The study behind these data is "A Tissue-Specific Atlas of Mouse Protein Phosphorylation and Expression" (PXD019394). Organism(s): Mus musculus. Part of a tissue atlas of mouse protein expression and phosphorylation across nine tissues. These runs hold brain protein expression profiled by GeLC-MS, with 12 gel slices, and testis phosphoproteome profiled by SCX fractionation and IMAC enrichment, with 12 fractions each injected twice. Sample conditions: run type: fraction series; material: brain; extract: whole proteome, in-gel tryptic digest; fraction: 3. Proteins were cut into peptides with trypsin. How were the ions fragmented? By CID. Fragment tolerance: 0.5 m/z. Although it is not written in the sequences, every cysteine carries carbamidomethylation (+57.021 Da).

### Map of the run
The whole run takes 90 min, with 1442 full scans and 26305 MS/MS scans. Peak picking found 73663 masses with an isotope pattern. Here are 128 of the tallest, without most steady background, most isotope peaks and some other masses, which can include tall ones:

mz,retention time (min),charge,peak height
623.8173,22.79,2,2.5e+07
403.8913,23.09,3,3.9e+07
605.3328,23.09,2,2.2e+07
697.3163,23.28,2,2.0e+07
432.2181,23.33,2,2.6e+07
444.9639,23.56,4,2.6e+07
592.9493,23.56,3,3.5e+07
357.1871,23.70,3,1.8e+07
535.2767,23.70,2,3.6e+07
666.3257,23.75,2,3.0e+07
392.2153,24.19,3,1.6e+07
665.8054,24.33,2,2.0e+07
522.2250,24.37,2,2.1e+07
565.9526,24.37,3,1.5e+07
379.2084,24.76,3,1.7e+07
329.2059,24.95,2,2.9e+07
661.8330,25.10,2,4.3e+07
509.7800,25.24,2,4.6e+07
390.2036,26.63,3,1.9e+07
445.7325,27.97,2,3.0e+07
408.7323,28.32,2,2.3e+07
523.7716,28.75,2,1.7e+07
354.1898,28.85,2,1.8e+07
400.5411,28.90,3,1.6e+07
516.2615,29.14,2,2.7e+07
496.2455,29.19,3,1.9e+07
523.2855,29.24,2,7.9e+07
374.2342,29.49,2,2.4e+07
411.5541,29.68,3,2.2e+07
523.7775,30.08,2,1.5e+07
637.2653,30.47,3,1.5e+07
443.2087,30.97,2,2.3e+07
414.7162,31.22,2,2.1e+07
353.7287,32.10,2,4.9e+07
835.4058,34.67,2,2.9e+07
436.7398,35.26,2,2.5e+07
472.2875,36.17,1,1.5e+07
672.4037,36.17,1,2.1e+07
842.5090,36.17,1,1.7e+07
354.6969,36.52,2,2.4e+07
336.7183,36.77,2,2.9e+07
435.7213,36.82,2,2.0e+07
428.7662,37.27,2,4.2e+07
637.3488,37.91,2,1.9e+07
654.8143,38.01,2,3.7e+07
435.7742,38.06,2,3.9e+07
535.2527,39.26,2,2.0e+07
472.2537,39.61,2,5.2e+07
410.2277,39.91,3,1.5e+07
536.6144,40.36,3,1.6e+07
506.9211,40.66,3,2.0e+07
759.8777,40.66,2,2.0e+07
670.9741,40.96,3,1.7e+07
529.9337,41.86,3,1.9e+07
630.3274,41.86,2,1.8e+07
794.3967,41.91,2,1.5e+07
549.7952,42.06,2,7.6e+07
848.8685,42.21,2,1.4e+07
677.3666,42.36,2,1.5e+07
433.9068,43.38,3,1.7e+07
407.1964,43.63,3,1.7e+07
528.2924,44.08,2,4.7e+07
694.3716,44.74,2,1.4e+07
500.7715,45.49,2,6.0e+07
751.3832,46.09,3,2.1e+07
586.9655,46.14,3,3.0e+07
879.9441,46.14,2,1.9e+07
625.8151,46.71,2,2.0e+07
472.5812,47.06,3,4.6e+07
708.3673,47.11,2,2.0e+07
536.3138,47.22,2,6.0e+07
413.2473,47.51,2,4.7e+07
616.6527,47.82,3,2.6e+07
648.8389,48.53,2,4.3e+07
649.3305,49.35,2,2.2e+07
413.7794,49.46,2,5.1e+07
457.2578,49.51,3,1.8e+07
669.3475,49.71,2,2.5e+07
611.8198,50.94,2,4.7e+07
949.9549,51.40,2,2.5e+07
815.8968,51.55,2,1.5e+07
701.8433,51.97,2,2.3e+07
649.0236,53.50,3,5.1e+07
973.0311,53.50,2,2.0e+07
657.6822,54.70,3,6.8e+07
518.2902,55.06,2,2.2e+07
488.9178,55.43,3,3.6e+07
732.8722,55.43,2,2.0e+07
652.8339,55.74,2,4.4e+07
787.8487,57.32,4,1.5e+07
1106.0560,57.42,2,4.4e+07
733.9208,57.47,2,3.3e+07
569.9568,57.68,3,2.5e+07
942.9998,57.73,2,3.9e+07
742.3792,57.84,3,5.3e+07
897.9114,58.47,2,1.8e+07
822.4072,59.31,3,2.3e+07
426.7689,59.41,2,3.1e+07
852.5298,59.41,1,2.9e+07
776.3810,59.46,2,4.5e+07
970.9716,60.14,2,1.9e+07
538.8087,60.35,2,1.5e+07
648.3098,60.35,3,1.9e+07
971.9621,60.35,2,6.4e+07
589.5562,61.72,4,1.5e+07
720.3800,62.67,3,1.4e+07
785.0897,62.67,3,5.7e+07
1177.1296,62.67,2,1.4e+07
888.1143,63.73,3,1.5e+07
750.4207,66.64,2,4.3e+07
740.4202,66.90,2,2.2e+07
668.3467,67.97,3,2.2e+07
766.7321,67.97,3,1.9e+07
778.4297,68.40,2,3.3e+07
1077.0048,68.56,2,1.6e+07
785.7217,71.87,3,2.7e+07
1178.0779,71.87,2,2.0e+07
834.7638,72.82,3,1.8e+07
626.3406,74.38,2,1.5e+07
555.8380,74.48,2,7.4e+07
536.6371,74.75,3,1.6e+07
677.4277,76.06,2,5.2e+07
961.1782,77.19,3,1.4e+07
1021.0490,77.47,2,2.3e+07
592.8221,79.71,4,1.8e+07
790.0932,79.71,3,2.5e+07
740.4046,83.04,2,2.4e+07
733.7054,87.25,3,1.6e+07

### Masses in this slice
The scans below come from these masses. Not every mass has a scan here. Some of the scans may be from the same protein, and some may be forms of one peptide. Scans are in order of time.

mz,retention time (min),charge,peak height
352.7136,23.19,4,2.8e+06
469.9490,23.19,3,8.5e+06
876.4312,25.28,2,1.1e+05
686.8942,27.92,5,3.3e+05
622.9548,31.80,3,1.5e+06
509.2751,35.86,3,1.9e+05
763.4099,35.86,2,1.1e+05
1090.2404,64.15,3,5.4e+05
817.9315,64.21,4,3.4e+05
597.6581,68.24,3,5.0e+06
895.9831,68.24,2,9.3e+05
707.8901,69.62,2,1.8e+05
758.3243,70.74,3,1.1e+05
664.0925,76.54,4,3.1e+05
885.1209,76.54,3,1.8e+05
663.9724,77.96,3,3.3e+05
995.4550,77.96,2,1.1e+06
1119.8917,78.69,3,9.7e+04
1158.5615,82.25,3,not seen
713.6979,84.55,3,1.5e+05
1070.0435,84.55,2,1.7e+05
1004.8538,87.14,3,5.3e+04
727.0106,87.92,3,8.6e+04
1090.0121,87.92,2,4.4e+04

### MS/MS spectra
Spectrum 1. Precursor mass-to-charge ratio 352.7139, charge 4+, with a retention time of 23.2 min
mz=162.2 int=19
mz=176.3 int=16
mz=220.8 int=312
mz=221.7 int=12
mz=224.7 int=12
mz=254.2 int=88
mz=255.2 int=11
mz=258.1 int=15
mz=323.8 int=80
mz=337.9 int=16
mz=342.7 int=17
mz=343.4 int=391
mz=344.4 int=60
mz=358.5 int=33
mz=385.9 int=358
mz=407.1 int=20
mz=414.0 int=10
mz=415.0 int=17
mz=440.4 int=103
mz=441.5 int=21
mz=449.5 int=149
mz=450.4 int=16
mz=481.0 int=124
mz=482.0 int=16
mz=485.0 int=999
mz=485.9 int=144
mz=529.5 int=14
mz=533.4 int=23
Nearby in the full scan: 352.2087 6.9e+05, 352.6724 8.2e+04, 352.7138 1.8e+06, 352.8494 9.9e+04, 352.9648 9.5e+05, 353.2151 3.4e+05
Assignments: 343.4: y(3), 440.4: y(4), 220.8: y(4)^2, 481.0: y(9)^2, 385.9: y(11)^3, 254.2: b(2), 449.5: b(8)^2, 485.0: b(9)^2, 323.8: b(9)^3, 533.4: b(10)^2, 441.5: y(4) isotope
Best candidate: RPPPPRPVAPPAR
Posterior probability: 99%

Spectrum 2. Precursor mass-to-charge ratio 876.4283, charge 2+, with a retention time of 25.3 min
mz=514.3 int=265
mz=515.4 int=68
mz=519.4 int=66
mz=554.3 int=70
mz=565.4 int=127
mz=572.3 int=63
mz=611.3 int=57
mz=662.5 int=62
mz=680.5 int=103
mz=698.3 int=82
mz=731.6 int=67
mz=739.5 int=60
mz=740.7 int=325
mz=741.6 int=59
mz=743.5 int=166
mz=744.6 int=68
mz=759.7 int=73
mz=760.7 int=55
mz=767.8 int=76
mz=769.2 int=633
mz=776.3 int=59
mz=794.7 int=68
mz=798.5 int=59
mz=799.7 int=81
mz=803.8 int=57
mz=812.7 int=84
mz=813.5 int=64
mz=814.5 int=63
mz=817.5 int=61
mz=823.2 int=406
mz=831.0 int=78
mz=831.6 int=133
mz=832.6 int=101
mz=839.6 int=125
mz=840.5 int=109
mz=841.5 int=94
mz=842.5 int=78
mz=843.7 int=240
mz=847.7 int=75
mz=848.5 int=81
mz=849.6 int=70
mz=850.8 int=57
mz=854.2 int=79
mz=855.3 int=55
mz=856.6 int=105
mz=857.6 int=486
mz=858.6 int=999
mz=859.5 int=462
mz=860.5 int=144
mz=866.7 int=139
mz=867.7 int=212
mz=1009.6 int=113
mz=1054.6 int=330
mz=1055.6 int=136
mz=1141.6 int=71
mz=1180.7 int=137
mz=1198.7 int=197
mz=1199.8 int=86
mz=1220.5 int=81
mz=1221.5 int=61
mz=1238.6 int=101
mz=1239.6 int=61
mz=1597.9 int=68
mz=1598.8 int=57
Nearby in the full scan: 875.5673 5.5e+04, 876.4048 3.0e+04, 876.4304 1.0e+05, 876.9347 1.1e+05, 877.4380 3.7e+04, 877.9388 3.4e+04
Assignments: 514.3: y(5), 743.5: y(7), 858.6: y(8), 1054.6: y(10), 1141.6: y(11), 1198.7: y(12), 1597.9: y(16), 799.7: y(16)^2, 554.3: b(6), 611.3: b(7), 698.3: b(8), 1009.6: b(11), 1238.6: b(13), 1180.7: y(12)-H2O, 680.5: b(8)-H2O, 867.7: parent-H2O^2, 515.4: y(5) isotope, 744.6: y(7) isotope, 859.5: y(8) isotope, 1055.6: y(10) isotope, 1199.8: y(12) isotope, 1239.6: b(13) isotope, 1598.8: y(16) isotope
Best candidate: GPPSSQGSPVDTQPAAQK
Posterior probability: 90%

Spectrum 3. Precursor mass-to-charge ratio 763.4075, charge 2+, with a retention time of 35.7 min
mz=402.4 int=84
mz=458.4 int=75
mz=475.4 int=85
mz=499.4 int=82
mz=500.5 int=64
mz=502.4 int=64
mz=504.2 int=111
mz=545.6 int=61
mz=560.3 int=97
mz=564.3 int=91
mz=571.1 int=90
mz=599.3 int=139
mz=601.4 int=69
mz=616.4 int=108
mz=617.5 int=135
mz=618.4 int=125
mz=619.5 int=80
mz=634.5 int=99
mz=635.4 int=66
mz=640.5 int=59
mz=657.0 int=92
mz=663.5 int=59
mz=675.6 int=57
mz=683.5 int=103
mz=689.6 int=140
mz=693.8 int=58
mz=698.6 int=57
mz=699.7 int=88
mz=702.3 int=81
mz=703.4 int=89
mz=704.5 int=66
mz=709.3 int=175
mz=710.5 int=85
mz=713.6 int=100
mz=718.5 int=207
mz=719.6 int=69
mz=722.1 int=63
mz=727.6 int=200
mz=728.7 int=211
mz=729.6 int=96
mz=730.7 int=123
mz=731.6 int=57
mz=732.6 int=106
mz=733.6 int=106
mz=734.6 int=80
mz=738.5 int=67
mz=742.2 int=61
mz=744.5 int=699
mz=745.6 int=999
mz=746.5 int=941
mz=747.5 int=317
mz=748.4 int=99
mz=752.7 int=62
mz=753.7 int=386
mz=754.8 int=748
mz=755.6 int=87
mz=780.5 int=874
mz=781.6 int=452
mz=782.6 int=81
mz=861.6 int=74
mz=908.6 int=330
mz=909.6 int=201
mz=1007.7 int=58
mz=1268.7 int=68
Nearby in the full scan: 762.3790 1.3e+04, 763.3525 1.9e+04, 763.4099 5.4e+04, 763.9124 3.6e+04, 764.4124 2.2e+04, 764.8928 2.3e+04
Assignments: 402.4: y(4), 499.4: y(5), 683.5: y(7), 780.5: y(8), 908.6: y(10), 1007.7: y(11), 1268.7: y(14), 699.7: y(15)^2, 618.4: b(6), 675.6: b(7), 502.4: b(5)-NH3, 601.4: b(6)-NH3, 754.8: parent-H2O^2, 781.6: y(8) isotope, 909.6: y(10) isotope
Best candidate: KEFGGVGAPPSPGVAR
Posterior probability: 99%

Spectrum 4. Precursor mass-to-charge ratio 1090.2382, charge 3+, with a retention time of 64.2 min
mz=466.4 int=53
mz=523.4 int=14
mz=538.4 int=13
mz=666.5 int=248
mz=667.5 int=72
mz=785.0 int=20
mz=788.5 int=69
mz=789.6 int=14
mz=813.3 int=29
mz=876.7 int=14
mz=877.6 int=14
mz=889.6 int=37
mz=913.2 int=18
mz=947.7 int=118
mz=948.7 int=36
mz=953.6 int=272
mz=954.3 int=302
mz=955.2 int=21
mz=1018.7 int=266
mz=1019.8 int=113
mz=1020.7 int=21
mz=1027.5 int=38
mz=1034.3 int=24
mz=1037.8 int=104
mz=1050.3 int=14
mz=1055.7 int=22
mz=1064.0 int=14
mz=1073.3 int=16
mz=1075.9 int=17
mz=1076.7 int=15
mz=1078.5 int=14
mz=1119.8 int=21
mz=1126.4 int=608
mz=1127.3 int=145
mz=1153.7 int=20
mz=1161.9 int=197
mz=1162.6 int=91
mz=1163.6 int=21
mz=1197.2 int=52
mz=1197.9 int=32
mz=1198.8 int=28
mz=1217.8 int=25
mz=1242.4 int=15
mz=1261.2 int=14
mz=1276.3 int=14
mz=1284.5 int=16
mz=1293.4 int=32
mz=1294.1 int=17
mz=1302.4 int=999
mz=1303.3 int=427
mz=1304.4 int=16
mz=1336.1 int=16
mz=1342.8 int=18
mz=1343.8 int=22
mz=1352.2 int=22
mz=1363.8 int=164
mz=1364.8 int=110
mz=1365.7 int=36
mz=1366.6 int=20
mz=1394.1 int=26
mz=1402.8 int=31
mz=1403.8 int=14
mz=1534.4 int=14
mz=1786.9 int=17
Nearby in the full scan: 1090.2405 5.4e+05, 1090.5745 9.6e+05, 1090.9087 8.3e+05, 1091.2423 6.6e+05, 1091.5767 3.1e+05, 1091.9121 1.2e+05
Assignments: 466.4: y(4), 788.5: y(7), 889.6: y(8), 813.3: y(15)^2, 953.6: y(18)^2, 1161.9: y(22)^2, 1197.2: y(23)^2, 1302.4: y(25)^2, 666.5: b(6), 947.7: b(9), 1363.8: b(13), 1293.4: y(25)-H2O^2, 1018.7: b(10) or y(9), 1126.4: b(22)^2 or y(21)^2, 667.5: b(6) isotope, 789.6: y(7) isotope, 948.7: b(9) isotope, 1364.8: b(13) isotope
Best candidate: LQDPLVPIAAPTM(ox)PPSGPQPNLETPPQPPPR
Posterior probability: 90%

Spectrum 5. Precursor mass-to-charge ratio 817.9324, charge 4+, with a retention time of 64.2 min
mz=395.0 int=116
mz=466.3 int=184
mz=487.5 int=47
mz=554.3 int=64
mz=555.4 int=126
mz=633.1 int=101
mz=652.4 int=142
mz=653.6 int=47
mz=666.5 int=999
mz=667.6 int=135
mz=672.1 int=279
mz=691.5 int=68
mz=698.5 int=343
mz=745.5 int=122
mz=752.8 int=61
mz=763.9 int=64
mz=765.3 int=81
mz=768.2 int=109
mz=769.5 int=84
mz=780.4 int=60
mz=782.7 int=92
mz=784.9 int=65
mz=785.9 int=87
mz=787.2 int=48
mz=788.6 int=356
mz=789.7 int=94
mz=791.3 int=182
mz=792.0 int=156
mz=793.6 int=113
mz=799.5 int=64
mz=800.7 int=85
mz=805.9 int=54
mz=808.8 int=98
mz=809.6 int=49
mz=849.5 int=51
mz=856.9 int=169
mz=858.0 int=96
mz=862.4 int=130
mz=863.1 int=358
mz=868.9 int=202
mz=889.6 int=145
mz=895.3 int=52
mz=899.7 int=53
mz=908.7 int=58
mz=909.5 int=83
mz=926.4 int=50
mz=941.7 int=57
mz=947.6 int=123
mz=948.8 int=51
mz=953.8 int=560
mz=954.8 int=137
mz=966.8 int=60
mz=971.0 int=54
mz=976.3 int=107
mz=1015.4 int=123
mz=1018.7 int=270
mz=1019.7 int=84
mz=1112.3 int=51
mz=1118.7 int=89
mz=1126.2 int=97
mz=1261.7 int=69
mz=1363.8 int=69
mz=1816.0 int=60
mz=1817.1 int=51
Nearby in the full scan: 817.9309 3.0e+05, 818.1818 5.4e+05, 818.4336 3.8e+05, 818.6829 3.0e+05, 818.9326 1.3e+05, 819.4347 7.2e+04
The same neutral mass as scan 4, at another charge and at about the same time. Recurring here: scan 4's b(6), b(9), b(13), y(4), y(7), y(8) and y(18)^2.
Assignments: 466.3: y(4), 691.5: y(6), 788.6: y(7), 395.0: y(7)^2, 889.6: y(8), 672.1: y(12)^2, 856.9: y(16)^2, 953.8: y(18)^2, 666.5: b(6), 947.6: b(9), 1363.8: b(13), 745.5: b(7)-H2O, 1018.7: b(10) or y(9), 1126.2: y(21)^2 or b(22)^2, 667.6: b(6) isotope, 789.7: y(7) isotope, 948.8: b(9) isotope
Best candidate: LQDPLVPIAAPTM(ox)PPSGPQPNLETPPQPPPR
Posterior probability: 90%

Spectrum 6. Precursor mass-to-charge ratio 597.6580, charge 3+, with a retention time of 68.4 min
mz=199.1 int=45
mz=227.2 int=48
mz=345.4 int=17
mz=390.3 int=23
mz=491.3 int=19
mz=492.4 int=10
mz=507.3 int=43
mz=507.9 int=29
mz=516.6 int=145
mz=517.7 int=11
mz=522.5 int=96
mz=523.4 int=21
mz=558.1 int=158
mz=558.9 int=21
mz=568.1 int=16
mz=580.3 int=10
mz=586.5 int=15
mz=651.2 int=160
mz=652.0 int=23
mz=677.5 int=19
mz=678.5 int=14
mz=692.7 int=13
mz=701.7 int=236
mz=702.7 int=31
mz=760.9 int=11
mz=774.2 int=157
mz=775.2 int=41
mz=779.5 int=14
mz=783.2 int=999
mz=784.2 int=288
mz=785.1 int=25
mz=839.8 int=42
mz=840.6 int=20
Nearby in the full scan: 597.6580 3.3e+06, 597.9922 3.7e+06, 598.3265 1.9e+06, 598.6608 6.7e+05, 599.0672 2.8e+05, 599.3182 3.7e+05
Assignments: 507.3: y(9)^2, 558.1: y(10)^2, 651.2: y(11)^2, 701.7: y(12)^2, 783.2: y(13)^2, 522.5: y(13)^3, 839.8: y(14)^2, 227.2: b(2), 390.3: b(3), 774.2: y(13)-H2O^2, 199.1: a(2)
Best candidate: ILYTWTPGTLLHYGR
Posterior probability: 90%

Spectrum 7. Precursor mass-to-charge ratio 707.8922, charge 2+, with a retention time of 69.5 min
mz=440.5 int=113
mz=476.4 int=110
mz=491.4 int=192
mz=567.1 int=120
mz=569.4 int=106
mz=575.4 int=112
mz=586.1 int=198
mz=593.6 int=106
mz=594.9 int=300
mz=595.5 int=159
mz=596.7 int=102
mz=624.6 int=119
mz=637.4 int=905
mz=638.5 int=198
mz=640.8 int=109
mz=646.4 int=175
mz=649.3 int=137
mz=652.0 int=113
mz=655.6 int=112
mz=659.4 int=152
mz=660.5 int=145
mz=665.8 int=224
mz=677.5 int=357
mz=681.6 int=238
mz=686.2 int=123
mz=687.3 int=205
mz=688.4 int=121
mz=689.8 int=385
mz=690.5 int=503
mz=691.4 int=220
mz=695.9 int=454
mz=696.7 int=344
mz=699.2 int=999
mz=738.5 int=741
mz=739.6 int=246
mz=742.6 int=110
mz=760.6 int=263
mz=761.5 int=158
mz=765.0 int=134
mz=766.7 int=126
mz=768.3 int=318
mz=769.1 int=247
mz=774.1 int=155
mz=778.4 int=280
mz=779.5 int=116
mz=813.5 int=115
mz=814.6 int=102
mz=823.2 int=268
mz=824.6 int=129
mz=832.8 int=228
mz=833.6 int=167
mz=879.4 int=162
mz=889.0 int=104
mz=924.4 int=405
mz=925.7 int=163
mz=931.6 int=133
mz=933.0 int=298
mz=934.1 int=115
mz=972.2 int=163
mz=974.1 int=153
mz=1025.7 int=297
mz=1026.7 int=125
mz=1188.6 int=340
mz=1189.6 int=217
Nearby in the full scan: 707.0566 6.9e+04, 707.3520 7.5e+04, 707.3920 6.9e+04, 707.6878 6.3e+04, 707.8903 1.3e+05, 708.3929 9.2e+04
Assignments: 637.4: y(6), 738.5: y(7), 924.4: y(8), 1025.7: y(9), 1188.6: y(10), 594.9: y(10)^2, 491.4: b(4), 677.5: b(5), 778.4: b(6), 659.4: b(5)-H2O, 649.3: a(5), 699.2: parent-H2O^2, 638.5: y(6) isotope, 739.6: y(7) isotope, 779.5: b(6) isotope, 1026.7: y(9) isotope, 1189.6: y(10) isotope
Best candidate: ILYTWTPGTLLH
Posterior probability: 80%
Not ruled out: something unlisted [20%]

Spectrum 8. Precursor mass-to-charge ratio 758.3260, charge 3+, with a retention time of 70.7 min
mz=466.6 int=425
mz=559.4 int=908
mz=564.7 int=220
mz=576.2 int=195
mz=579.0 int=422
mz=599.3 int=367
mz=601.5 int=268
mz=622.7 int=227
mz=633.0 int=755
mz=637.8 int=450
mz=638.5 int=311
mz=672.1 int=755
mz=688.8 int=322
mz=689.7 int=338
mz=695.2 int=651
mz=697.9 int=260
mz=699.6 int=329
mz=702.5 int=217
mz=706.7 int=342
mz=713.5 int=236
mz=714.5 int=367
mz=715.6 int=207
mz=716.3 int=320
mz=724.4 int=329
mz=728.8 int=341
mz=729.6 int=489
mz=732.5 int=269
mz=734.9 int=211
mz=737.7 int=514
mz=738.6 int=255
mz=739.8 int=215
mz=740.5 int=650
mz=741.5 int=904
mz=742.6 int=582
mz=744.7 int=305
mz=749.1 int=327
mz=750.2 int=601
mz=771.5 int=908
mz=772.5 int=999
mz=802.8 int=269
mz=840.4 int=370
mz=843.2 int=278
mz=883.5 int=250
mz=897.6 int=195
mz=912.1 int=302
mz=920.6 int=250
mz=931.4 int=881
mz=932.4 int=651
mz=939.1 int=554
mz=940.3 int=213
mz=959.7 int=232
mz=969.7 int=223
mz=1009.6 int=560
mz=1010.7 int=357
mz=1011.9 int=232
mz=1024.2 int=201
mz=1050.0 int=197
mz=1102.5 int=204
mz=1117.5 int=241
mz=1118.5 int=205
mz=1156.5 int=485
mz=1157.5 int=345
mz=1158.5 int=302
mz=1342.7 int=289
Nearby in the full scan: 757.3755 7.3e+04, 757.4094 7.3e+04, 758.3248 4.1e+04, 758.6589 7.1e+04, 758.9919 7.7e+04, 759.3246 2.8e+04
Assignments: 599.3: y(4), 714.5: y(5), 771.5: y(6), 931.4: y(7), 1117.5: y(8), 559.4: y(8)^2, 633.0: y(9)^2, 622.7: y(14)^3, 1009.6: b(8), 1156.5: b(9), 579.0: b(9)^2, 1342.7: b(10), 1050.0: b(16)^2, 959.7: b(15)-H2O^2, 672.1: b(10)^2 or y(15)^3, 715.6: y(5) isotope, 932.4: y(7) isotope, 1010.7: b(8) isotope, 1118.5: y(8) isotope, 1157.5: b(9) isotope
Best candidate: M(ox)LFSHDYVFWCGDFNYR
Posterior probability: 90%

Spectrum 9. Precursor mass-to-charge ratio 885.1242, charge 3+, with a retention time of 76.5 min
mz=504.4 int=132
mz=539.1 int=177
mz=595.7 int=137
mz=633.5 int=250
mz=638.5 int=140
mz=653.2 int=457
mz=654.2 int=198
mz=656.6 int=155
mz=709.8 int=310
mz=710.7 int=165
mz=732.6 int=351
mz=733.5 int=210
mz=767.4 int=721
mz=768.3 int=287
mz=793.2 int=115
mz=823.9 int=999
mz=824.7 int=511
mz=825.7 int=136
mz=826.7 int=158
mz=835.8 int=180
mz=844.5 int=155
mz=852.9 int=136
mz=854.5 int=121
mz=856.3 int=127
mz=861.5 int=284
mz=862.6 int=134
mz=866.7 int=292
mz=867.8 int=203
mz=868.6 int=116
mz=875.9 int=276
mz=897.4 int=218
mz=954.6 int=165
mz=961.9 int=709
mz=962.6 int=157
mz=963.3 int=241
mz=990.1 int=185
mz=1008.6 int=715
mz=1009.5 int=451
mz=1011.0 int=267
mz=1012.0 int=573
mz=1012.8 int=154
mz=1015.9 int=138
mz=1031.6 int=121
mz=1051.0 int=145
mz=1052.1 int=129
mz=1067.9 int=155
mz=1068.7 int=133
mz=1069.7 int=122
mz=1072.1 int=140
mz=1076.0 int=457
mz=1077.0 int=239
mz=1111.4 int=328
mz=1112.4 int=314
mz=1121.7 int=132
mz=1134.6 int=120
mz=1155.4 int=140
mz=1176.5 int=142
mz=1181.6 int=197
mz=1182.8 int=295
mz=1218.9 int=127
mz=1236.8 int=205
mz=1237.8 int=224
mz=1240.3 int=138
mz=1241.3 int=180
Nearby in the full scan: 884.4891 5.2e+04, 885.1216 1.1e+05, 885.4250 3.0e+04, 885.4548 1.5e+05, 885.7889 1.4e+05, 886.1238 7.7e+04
Assignments: 504.4: y(4), 633.5: y(5), 732.6: y(6), 861.5: y(7), 1008.6: y(8), 1121.7: y(9), 1236.8: y(10), 539.1: b(10)^2, 595.7: b(11)^2, 653.2: b(12)^2, 709.8: b(13)^2, 767.4: b(14)^2, 823.9: b(15)^2, 897.4: b(16)^2, 961.9: b(17)^2, 1076.0: b(19)^2, 1111.4: b(20)^2, 1240.3: b(22)^2, 844.5: y(7)-NH3, 733.5: y(6) isotope, 862.6: y(7) isotope, 1009.5: y(8) isotope
Best candidate: TSDHRPVVALIDIDIFEVEAEER
Posterior probability: 99%

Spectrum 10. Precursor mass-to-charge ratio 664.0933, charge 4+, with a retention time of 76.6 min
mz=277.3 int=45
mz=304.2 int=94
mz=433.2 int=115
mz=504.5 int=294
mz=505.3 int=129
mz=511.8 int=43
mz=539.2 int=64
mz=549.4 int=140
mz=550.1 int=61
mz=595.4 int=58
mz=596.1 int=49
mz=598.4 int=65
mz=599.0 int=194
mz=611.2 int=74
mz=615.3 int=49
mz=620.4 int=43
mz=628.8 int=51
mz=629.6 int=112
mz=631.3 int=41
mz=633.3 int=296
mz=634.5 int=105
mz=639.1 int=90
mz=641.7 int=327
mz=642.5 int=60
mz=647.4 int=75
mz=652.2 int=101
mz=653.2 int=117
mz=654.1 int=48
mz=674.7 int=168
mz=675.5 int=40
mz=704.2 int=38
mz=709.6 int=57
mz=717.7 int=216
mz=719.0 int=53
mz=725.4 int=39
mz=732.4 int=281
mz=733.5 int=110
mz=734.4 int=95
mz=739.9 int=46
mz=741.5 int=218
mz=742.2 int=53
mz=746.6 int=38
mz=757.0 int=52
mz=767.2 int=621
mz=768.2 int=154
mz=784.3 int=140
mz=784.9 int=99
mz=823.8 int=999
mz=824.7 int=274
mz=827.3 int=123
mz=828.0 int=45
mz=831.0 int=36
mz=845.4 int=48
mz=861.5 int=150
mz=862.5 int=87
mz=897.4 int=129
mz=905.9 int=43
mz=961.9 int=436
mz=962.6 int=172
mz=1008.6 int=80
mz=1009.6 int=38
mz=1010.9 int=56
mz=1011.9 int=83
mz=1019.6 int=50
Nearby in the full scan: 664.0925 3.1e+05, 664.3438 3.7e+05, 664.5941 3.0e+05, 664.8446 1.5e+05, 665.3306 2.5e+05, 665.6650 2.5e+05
Same neutral mass as scan 9, in a different charge state and at about the same time. Recurring here: scan 9's b(14)^2, b(15)^2, b(16)^2, b(17)^2, y(5), y(6), y(7) and y(8).
Assignments: 433.2: y(3), 633.3: y(5), 732.4: y(6), 861.5: y(7), 1008.6: y(8), 595.4: b(11)^2, 653.2: b(12)^2, 709.6: b(13)^2, 767.2: b(14)^2, 823.8: b(15)^2, 549.4: b(15)^3, 897.4: b(16)^2, 961.9: b(17)^2, 641.7: b(17)^3, 717.7: b(19)^3, 827.3: b(22)^3, 615.3: y(5)-H2O, 304.2: y(2) or b(3), 784.3: y(20)^3 or b(21)^3, 733.5: y(6) isotope, 862.5: y(7) isotope, 1009.6: y(8) isotope
Best candidate: TSDHRPVVALIDIDIFEVEAEER
Posterior probability: 99%

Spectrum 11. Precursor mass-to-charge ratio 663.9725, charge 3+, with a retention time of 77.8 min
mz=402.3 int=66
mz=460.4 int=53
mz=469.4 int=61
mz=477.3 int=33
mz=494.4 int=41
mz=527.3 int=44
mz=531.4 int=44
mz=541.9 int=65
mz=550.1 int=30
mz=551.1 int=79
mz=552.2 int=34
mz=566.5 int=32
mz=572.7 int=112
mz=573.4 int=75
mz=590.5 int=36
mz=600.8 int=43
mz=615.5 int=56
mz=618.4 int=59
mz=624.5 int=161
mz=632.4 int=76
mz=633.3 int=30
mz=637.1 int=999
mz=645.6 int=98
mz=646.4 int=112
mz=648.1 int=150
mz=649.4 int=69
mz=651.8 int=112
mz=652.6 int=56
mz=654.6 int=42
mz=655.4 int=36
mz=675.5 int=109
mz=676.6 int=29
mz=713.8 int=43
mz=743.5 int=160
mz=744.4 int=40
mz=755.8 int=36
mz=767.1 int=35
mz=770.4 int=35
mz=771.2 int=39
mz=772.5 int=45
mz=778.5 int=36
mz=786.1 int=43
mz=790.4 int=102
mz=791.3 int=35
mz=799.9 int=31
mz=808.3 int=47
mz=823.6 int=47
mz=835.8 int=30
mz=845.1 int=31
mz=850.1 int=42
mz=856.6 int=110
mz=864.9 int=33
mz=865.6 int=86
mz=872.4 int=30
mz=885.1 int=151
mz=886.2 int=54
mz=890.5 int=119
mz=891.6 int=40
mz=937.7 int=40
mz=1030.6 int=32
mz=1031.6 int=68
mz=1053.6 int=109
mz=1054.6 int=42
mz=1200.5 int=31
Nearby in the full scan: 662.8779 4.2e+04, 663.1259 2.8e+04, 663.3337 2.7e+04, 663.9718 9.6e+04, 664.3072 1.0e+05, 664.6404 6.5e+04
Assignments: 402.3: y(3), 531.4: y(4), 618.4: y(5), 675.5: y(6), 790.4: y(7), 937.7: y(8), 469.4: y(8)^2, 624.5: y(10)^2, 865.6: y(14)^2, 743.5: b(6), 890.5: b(7), 1053.6: b(8), 600.8: b(9)^2, 772.5: y(7)-H2O, 856.6: y(14)-H2O^2, 676.6: y(6) isotope, 744.4: b(6) isotope, 791.3: y(7) isotope, 891.6: b(7) isotope, 1054.6: b(8) isotope
Best candidate: FLDYGFFYFDGSEVQR
Posterior probability: 99%

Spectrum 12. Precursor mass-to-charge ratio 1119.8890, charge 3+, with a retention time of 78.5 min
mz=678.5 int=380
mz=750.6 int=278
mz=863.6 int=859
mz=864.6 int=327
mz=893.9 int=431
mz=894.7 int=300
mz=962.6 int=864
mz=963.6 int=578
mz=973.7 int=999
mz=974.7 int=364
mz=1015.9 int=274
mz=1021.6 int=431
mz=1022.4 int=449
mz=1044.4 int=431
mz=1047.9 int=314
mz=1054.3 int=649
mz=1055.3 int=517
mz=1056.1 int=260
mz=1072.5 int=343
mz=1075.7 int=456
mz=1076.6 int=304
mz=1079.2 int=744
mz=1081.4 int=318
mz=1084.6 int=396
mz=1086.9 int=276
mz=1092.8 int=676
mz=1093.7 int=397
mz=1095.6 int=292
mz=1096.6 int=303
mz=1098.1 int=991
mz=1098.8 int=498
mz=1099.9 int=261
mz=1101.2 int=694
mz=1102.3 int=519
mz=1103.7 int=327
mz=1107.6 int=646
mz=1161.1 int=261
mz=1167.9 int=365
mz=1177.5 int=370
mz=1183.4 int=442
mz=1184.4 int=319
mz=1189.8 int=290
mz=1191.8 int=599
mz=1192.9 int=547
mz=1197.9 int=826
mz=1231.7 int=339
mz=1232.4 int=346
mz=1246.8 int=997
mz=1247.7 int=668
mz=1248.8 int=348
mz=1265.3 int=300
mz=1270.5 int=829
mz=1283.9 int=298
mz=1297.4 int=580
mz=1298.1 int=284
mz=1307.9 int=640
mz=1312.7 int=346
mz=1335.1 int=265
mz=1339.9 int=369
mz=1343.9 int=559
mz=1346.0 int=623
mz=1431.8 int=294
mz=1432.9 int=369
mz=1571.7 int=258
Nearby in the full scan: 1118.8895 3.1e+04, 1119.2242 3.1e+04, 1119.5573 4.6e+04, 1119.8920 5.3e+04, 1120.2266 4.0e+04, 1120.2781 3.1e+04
Assignments: 678.5: y(6), 863.6: y(8), 962.6: y(9), 1075.7: y(10), 1189.8: y(11), 1246.8: y(12), 1432.9: y(14), 973.7: b(9), 1197.9: b(22)^2, 1339.9: b(25)^2, 864.6: y(8) isotope, 963.6: y(9) isotope, 974.7: b(9) isotope, 1076.6: y(10) isotope, 1247.7: y(12) isotope
Best candidate: SKPTDIFAIGFEEM(ox)VELN(deam)AGNIVNASTTNQK selected as M+2
Posterior probability: 25%
Not ruled out: SKPTDIFAIGFEEM(ox)VELNAGN(deam)IVNASTTNQK selected as M+2 [20%]; SKPTDIFAIGFEEM(ox)VELNAGNIVN(deam)ASTTNQK selected as M+2 [15%]; SKPTDIFAIGFEEM(ox)VELNAGNIVNASTTN(deam)QK selected as M+2 [15%]; something unlisted [25%]

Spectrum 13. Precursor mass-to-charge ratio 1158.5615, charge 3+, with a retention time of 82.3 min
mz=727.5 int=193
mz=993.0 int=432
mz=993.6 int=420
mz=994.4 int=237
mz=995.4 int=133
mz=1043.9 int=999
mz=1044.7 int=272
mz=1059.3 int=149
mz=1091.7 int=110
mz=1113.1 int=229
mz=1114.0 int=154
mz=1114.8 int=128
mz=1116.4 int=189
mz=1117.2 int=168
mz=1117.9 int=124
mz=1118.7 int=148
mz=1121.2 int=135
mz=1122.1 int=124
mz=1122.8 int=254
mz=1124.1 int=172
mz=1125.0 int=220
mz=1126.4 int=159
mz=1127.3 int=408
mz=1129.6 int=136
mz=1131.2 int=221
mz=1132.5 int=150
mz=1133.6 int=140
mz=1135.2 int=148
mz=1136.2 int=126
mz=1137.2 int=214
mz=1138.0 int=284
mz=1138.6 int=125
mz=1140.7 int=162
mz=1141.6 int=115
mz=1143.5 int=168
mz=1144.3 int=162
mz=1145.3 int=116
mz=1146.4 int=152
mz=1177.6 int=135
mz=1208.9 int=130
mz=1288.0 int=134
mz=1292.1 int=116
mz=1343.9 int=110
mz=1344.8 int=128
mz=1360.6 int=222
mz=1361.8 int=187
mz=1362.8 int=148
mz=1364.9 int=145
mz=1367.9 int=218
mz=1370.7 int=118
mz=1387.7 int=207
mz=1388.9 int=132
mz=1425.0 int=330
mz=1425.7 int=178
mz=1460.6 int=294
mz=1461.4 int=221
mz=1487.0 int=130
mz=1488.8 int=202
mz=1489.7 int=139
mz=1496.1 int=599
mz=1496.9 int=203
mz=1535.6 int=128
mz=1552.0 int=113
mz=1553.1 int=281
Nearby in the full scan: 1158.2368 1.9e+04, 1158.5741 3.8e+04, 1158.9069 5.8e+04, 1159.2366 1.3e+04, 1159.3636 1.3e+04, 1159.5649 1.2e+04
Assignments: 727.5: y(6), 993.0: y(17)^2, 1043.9: y(18)^2, 1143.5: y(20)^2, 1288.0: y(22)^2, 1367.9: y(23)^2, 1425.0: y(24)^2, 1460.6: y(25)^2, 1496.1: y(26)^2, 1553.1: y(27)^2, 1370.7: b(13)-H2O
Best candidate: NALAIAAN(deam)CCQSITPDEFHFVADSLPLLTQR
Posterior probability: 30%
Not ruled out: NALAIAANCCQ(deam)SITPDEFHFVADSLPLLTQR [25%]; NALAIAANCCQSITPDEFHFVADSLPLLTQ(deam)R [10%]; N(deam)ALAIAANCCQSITPDEFHFVADSLPLLTQR [5%]; something unlisted [30%]
The fragments leave the site open.

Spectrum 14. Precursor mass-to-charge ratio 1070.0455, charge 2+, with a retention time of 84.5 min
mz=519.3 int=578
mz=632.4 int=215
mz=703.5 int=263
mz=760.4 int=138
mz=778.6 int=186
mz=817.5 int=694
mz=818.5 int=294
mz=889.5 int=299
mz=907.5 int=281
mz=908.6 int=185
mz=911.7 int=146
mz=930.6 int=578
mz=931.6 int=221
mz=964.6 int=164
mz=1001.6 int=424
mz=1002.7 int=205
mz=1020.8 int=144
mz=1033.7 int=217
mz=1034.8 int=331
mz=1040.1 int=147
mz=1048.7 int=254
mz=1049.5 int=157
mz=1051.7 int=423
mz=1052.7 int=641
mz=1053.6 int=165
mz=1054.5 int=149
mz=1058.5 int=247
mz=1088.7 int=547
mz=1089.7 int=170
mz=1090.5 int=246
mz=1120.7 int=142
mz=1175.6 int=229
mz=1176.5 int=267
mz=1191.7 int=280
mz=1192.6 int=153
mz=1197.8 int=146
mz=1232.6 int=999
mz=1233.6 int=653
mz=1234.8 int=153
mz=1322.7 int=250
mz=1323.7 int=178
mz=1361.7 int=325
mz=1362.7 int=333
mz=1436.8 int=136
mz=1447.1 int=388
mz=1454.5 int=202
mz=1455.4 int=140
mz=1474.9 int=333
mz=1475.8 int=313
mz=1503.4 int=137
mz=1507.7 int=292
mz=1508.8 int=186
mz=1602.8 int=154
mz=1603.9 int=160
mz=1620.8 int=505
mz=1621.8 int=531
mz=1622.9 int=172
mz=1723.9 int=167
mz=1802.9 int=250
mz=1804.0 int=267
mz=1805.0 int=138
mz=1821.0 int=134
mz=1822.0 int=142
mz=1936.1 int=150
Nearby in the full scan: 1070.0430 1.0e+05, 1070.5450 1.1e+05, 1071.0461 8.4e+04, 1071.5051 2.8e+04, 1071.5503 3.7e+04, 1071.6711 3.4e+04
Assignments: 519.3: y(5), 632.4: y(6), 703.5: y(7), 817.5: y(8), 930.6: y(9), 1001.6: y(10), 1088.7: y(11), 1175.6: y(12), 1232.6: y(13), 1361.7: y(14), 1474.9: y(15), 1822.0: y(18), 911.7: y(18)^2, 778.6: b(6), 907.5: b(7), 964.6: b(8), 1051.7: b(9), 1322.7: b(12), 1436.8: b(13), 1507.7: b(14), 1620.8: b(15), 1821.0: b(17), 1936.1: b(18), 760.4: b(6)-H2O, 889.5: b(7)-H2O, 1191.7: b(11)-H2O, 1602.8: b(15)-H2O, 1802.9: b(17)-H2O, 818.5: y(8) isotope, 908.6: b(7) isotope, 931.6: y(9) isotope, 1002.7: y(10) isotope, 1089.7: y(11) isotope, 1192.6: b(11)-H2O isotope, 1233.6: y(13) isotope, 1323.7: b(12) isotope, 1362.7: y(14) isotope, 1475.8: y(15) isotope, 1508.8: b(14) isotope
Best candidate: MWVTFLEGSSALNALSLN(deam)GK
Posterior probability: 98%

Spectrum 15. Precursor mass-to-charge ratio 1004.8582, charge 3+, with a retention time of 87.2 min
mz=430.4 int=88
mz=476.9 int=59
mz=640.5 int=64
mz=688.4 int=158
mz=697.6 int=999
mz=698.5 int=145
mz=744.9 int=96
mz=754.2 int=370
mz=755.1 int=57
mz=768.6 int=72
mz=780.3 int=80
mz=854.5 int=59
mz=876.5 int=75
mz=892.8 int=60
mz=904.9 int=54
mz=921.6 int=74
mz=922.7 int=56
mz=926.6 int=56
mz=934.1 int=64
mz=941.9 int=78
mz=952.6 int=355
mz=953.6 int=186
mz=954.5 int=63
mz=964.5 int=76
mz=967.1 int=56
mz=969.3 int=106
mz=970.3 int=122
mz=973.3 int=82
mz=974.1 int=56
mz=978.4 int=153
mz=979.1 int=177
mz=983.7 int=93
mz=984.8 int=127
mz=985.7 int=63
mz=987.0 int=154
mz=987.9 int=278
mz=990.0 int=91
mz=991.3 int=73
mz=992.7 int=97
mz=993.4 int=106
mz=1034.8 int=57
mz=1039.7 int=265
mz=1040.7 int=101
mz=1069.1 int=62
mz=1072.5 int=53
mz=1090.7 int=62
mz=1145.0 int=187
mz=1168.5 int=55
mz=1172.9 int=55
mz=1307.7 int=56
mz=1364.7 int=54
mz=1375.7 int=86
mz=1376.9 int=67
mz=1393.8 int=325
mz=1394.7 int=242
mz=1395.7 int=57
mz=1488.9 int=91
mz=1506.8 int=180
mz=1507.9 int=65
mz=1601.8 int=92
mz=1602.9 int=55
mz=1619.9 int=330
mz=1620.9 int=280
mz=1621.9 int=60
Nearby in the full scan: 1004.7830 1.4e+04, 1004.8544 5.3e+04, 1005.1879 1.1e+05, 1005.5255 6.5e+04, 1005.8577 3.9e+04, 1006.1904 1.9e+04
Assignments: none made
Best candidate: not identified

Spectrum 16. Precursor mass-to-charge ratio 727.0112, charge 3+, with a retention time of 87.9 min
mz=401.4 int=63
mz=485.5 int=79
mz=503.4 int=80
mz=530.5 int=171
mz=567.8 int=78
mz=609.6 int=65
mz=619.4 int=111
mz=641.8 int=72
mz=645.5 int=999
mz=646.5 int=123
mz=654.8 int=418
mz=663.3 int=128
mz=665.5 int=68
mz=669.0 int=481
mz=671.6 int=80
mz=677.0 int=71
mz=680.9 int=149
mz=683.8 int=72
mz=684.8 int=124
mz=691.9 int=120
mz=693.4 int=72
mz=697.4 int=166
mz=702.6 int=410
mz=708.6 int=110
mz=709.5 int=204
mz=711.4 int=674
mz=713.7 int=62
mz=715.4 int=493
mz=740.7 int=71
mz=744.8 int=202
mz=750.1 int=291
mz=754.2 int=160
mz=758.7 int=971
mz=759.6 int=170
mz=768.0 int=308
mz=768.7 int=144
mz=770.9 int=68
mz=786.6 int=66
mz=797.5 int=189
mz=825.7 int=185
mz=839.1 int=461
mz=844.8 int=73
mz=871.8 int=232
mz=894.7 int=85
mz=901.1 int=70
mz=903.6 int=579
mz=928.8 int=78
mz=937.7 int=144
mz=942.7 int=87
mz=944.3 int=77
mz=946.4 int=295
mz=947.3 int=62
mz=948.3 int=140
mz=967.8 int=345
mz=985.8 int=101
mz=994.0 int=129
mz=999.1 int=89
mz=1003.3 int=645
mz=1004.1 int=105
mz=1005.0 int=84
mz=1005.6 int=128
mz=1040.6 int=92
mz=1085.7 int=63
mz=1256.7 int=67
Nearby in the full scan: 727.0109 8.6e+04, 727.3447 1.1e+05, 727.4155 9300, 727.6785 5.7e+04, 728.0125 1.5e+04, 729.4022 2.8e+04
Assignments: 401.4: y(3), 530.5: y(4), 645.5: y(5), 758.7: y(6), 871.8: y(7), 942.7: y(8), 671.6: y(11)^2, 839.1: y(14)^2, 903.6: y(15)^2, 967.8: y(16)^2, 503.4: b(5), 985.8: b(9), 619.4: b(11)^2, 654.8: b(12)^2, 711.4: b(13)^2, 768.0: b(14)^2, 825.7: b(15)^2, 740.7: y(6)-H2O, 786.6: y(13)-H2O^2, 894.7: y(15)-H2O^2, 485.5: b(5)-H2O, 702.6: b(13)-H2O^2, 937.7: b(17)-H2O^2, 1003.3: y(17)^2 or b(18)^2, 646.5: y(5) isotope, 759.6: y(6) isotope
Best candidate: SSAQESTFFDDALIDELLR with a sodium ion in place of a proton (+21.982 Da) (unlocalised)
Posterior probability: 90%

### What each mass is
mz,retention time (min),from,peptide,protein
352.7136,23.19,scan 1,RPPPPRPVAPPAR,Synj1
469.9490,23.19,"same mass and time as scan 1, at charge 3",RPPPPRPVAPPAR,Synj1
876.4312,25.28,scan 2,GPPSSQGSPVDTQPAAQK,Synj1
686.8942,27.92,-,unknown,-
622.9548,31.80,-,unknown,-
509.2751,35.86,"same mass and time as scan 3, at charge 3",KEFGGVGAPPSPGVAR,Synj1
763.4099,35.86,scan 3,KEFGGVGAPPSPGVAR,Synj1
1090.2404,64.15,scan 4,LQDPLVPIAAPTM(ox)PPSGPQPNLETPPQPPPR,Synj1
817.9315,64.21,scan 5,LQDPLVPIAAPTM(ox)PPSGPQPNLETPPQPPPR,Synj1
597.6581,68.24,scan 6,ILYTWTPGTLLHYGR,Synj1
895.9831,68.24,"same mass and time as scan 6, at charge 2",ILYTWTPGTLLHYGR,Synj1
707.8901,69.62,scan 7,ILYTWTPGTLLH (uncertain),"Synj1, if the peptide is right"
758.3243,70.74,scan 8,M(ox)LFSHDYVFWCGDFNYR,Synj1
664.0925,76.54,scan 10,TSDHRPVVALIDIDIFEVEAEER,Synj1
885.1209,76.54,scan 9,TSDHRPVVALIDIDIFEVEAEER,Synj1
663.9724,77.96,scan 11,FLDYGFFYFDGSEVQR,Synj1
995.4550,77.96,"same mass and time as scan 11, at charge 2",FLDYGFFYFDGSEVQR,Synj1
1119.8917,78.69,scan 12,SKPTDIFAIGFEEM(ox)VELN(deam)AGNIVNASTTNQK selected as M+2 (only a guess),"Synj1, if the peptide is right"
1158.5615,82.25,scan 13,NALAIAAN(deam)CCQSITPDEFHFVADSLPLLTQR (only a guess),"Trip12, if the peptide is right"
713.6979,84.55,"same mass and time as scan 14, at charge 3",MWVTFLEGSSALNALSLN(deam)GK,Synj1
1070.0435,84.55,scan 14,MWVTFLEGSSALNALSLN(deam)GK,Synj1
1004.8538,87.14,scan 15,unknown,-
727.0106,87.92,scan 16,SSAQESTFFDDALIDELLR + a sodium ion in place of a proton (+21.982 Da) (site open),Synj1
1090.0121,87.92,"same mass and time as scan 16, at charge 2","SSAQESTFFDDALIDELLR and a sodium ion in place of a proton (+21.982 Da), position not fixed by the fragments",Synj1

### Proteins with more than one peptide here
- Scans 1, 2, 3, 4, 5, 6, 8, 9, 10, 11, 14 and 16: 10 peptides of Synaptojanin-1 (Synj1, Q8CHC4). These scans cover residues 358-373, 718-734, 837-851, 856-878, 902-920, 938-957, 1077-1094, 1104-1116, 1137-1152 and 1257-1287 of its 1574 residues. Scans 7 and 12 may belong here too.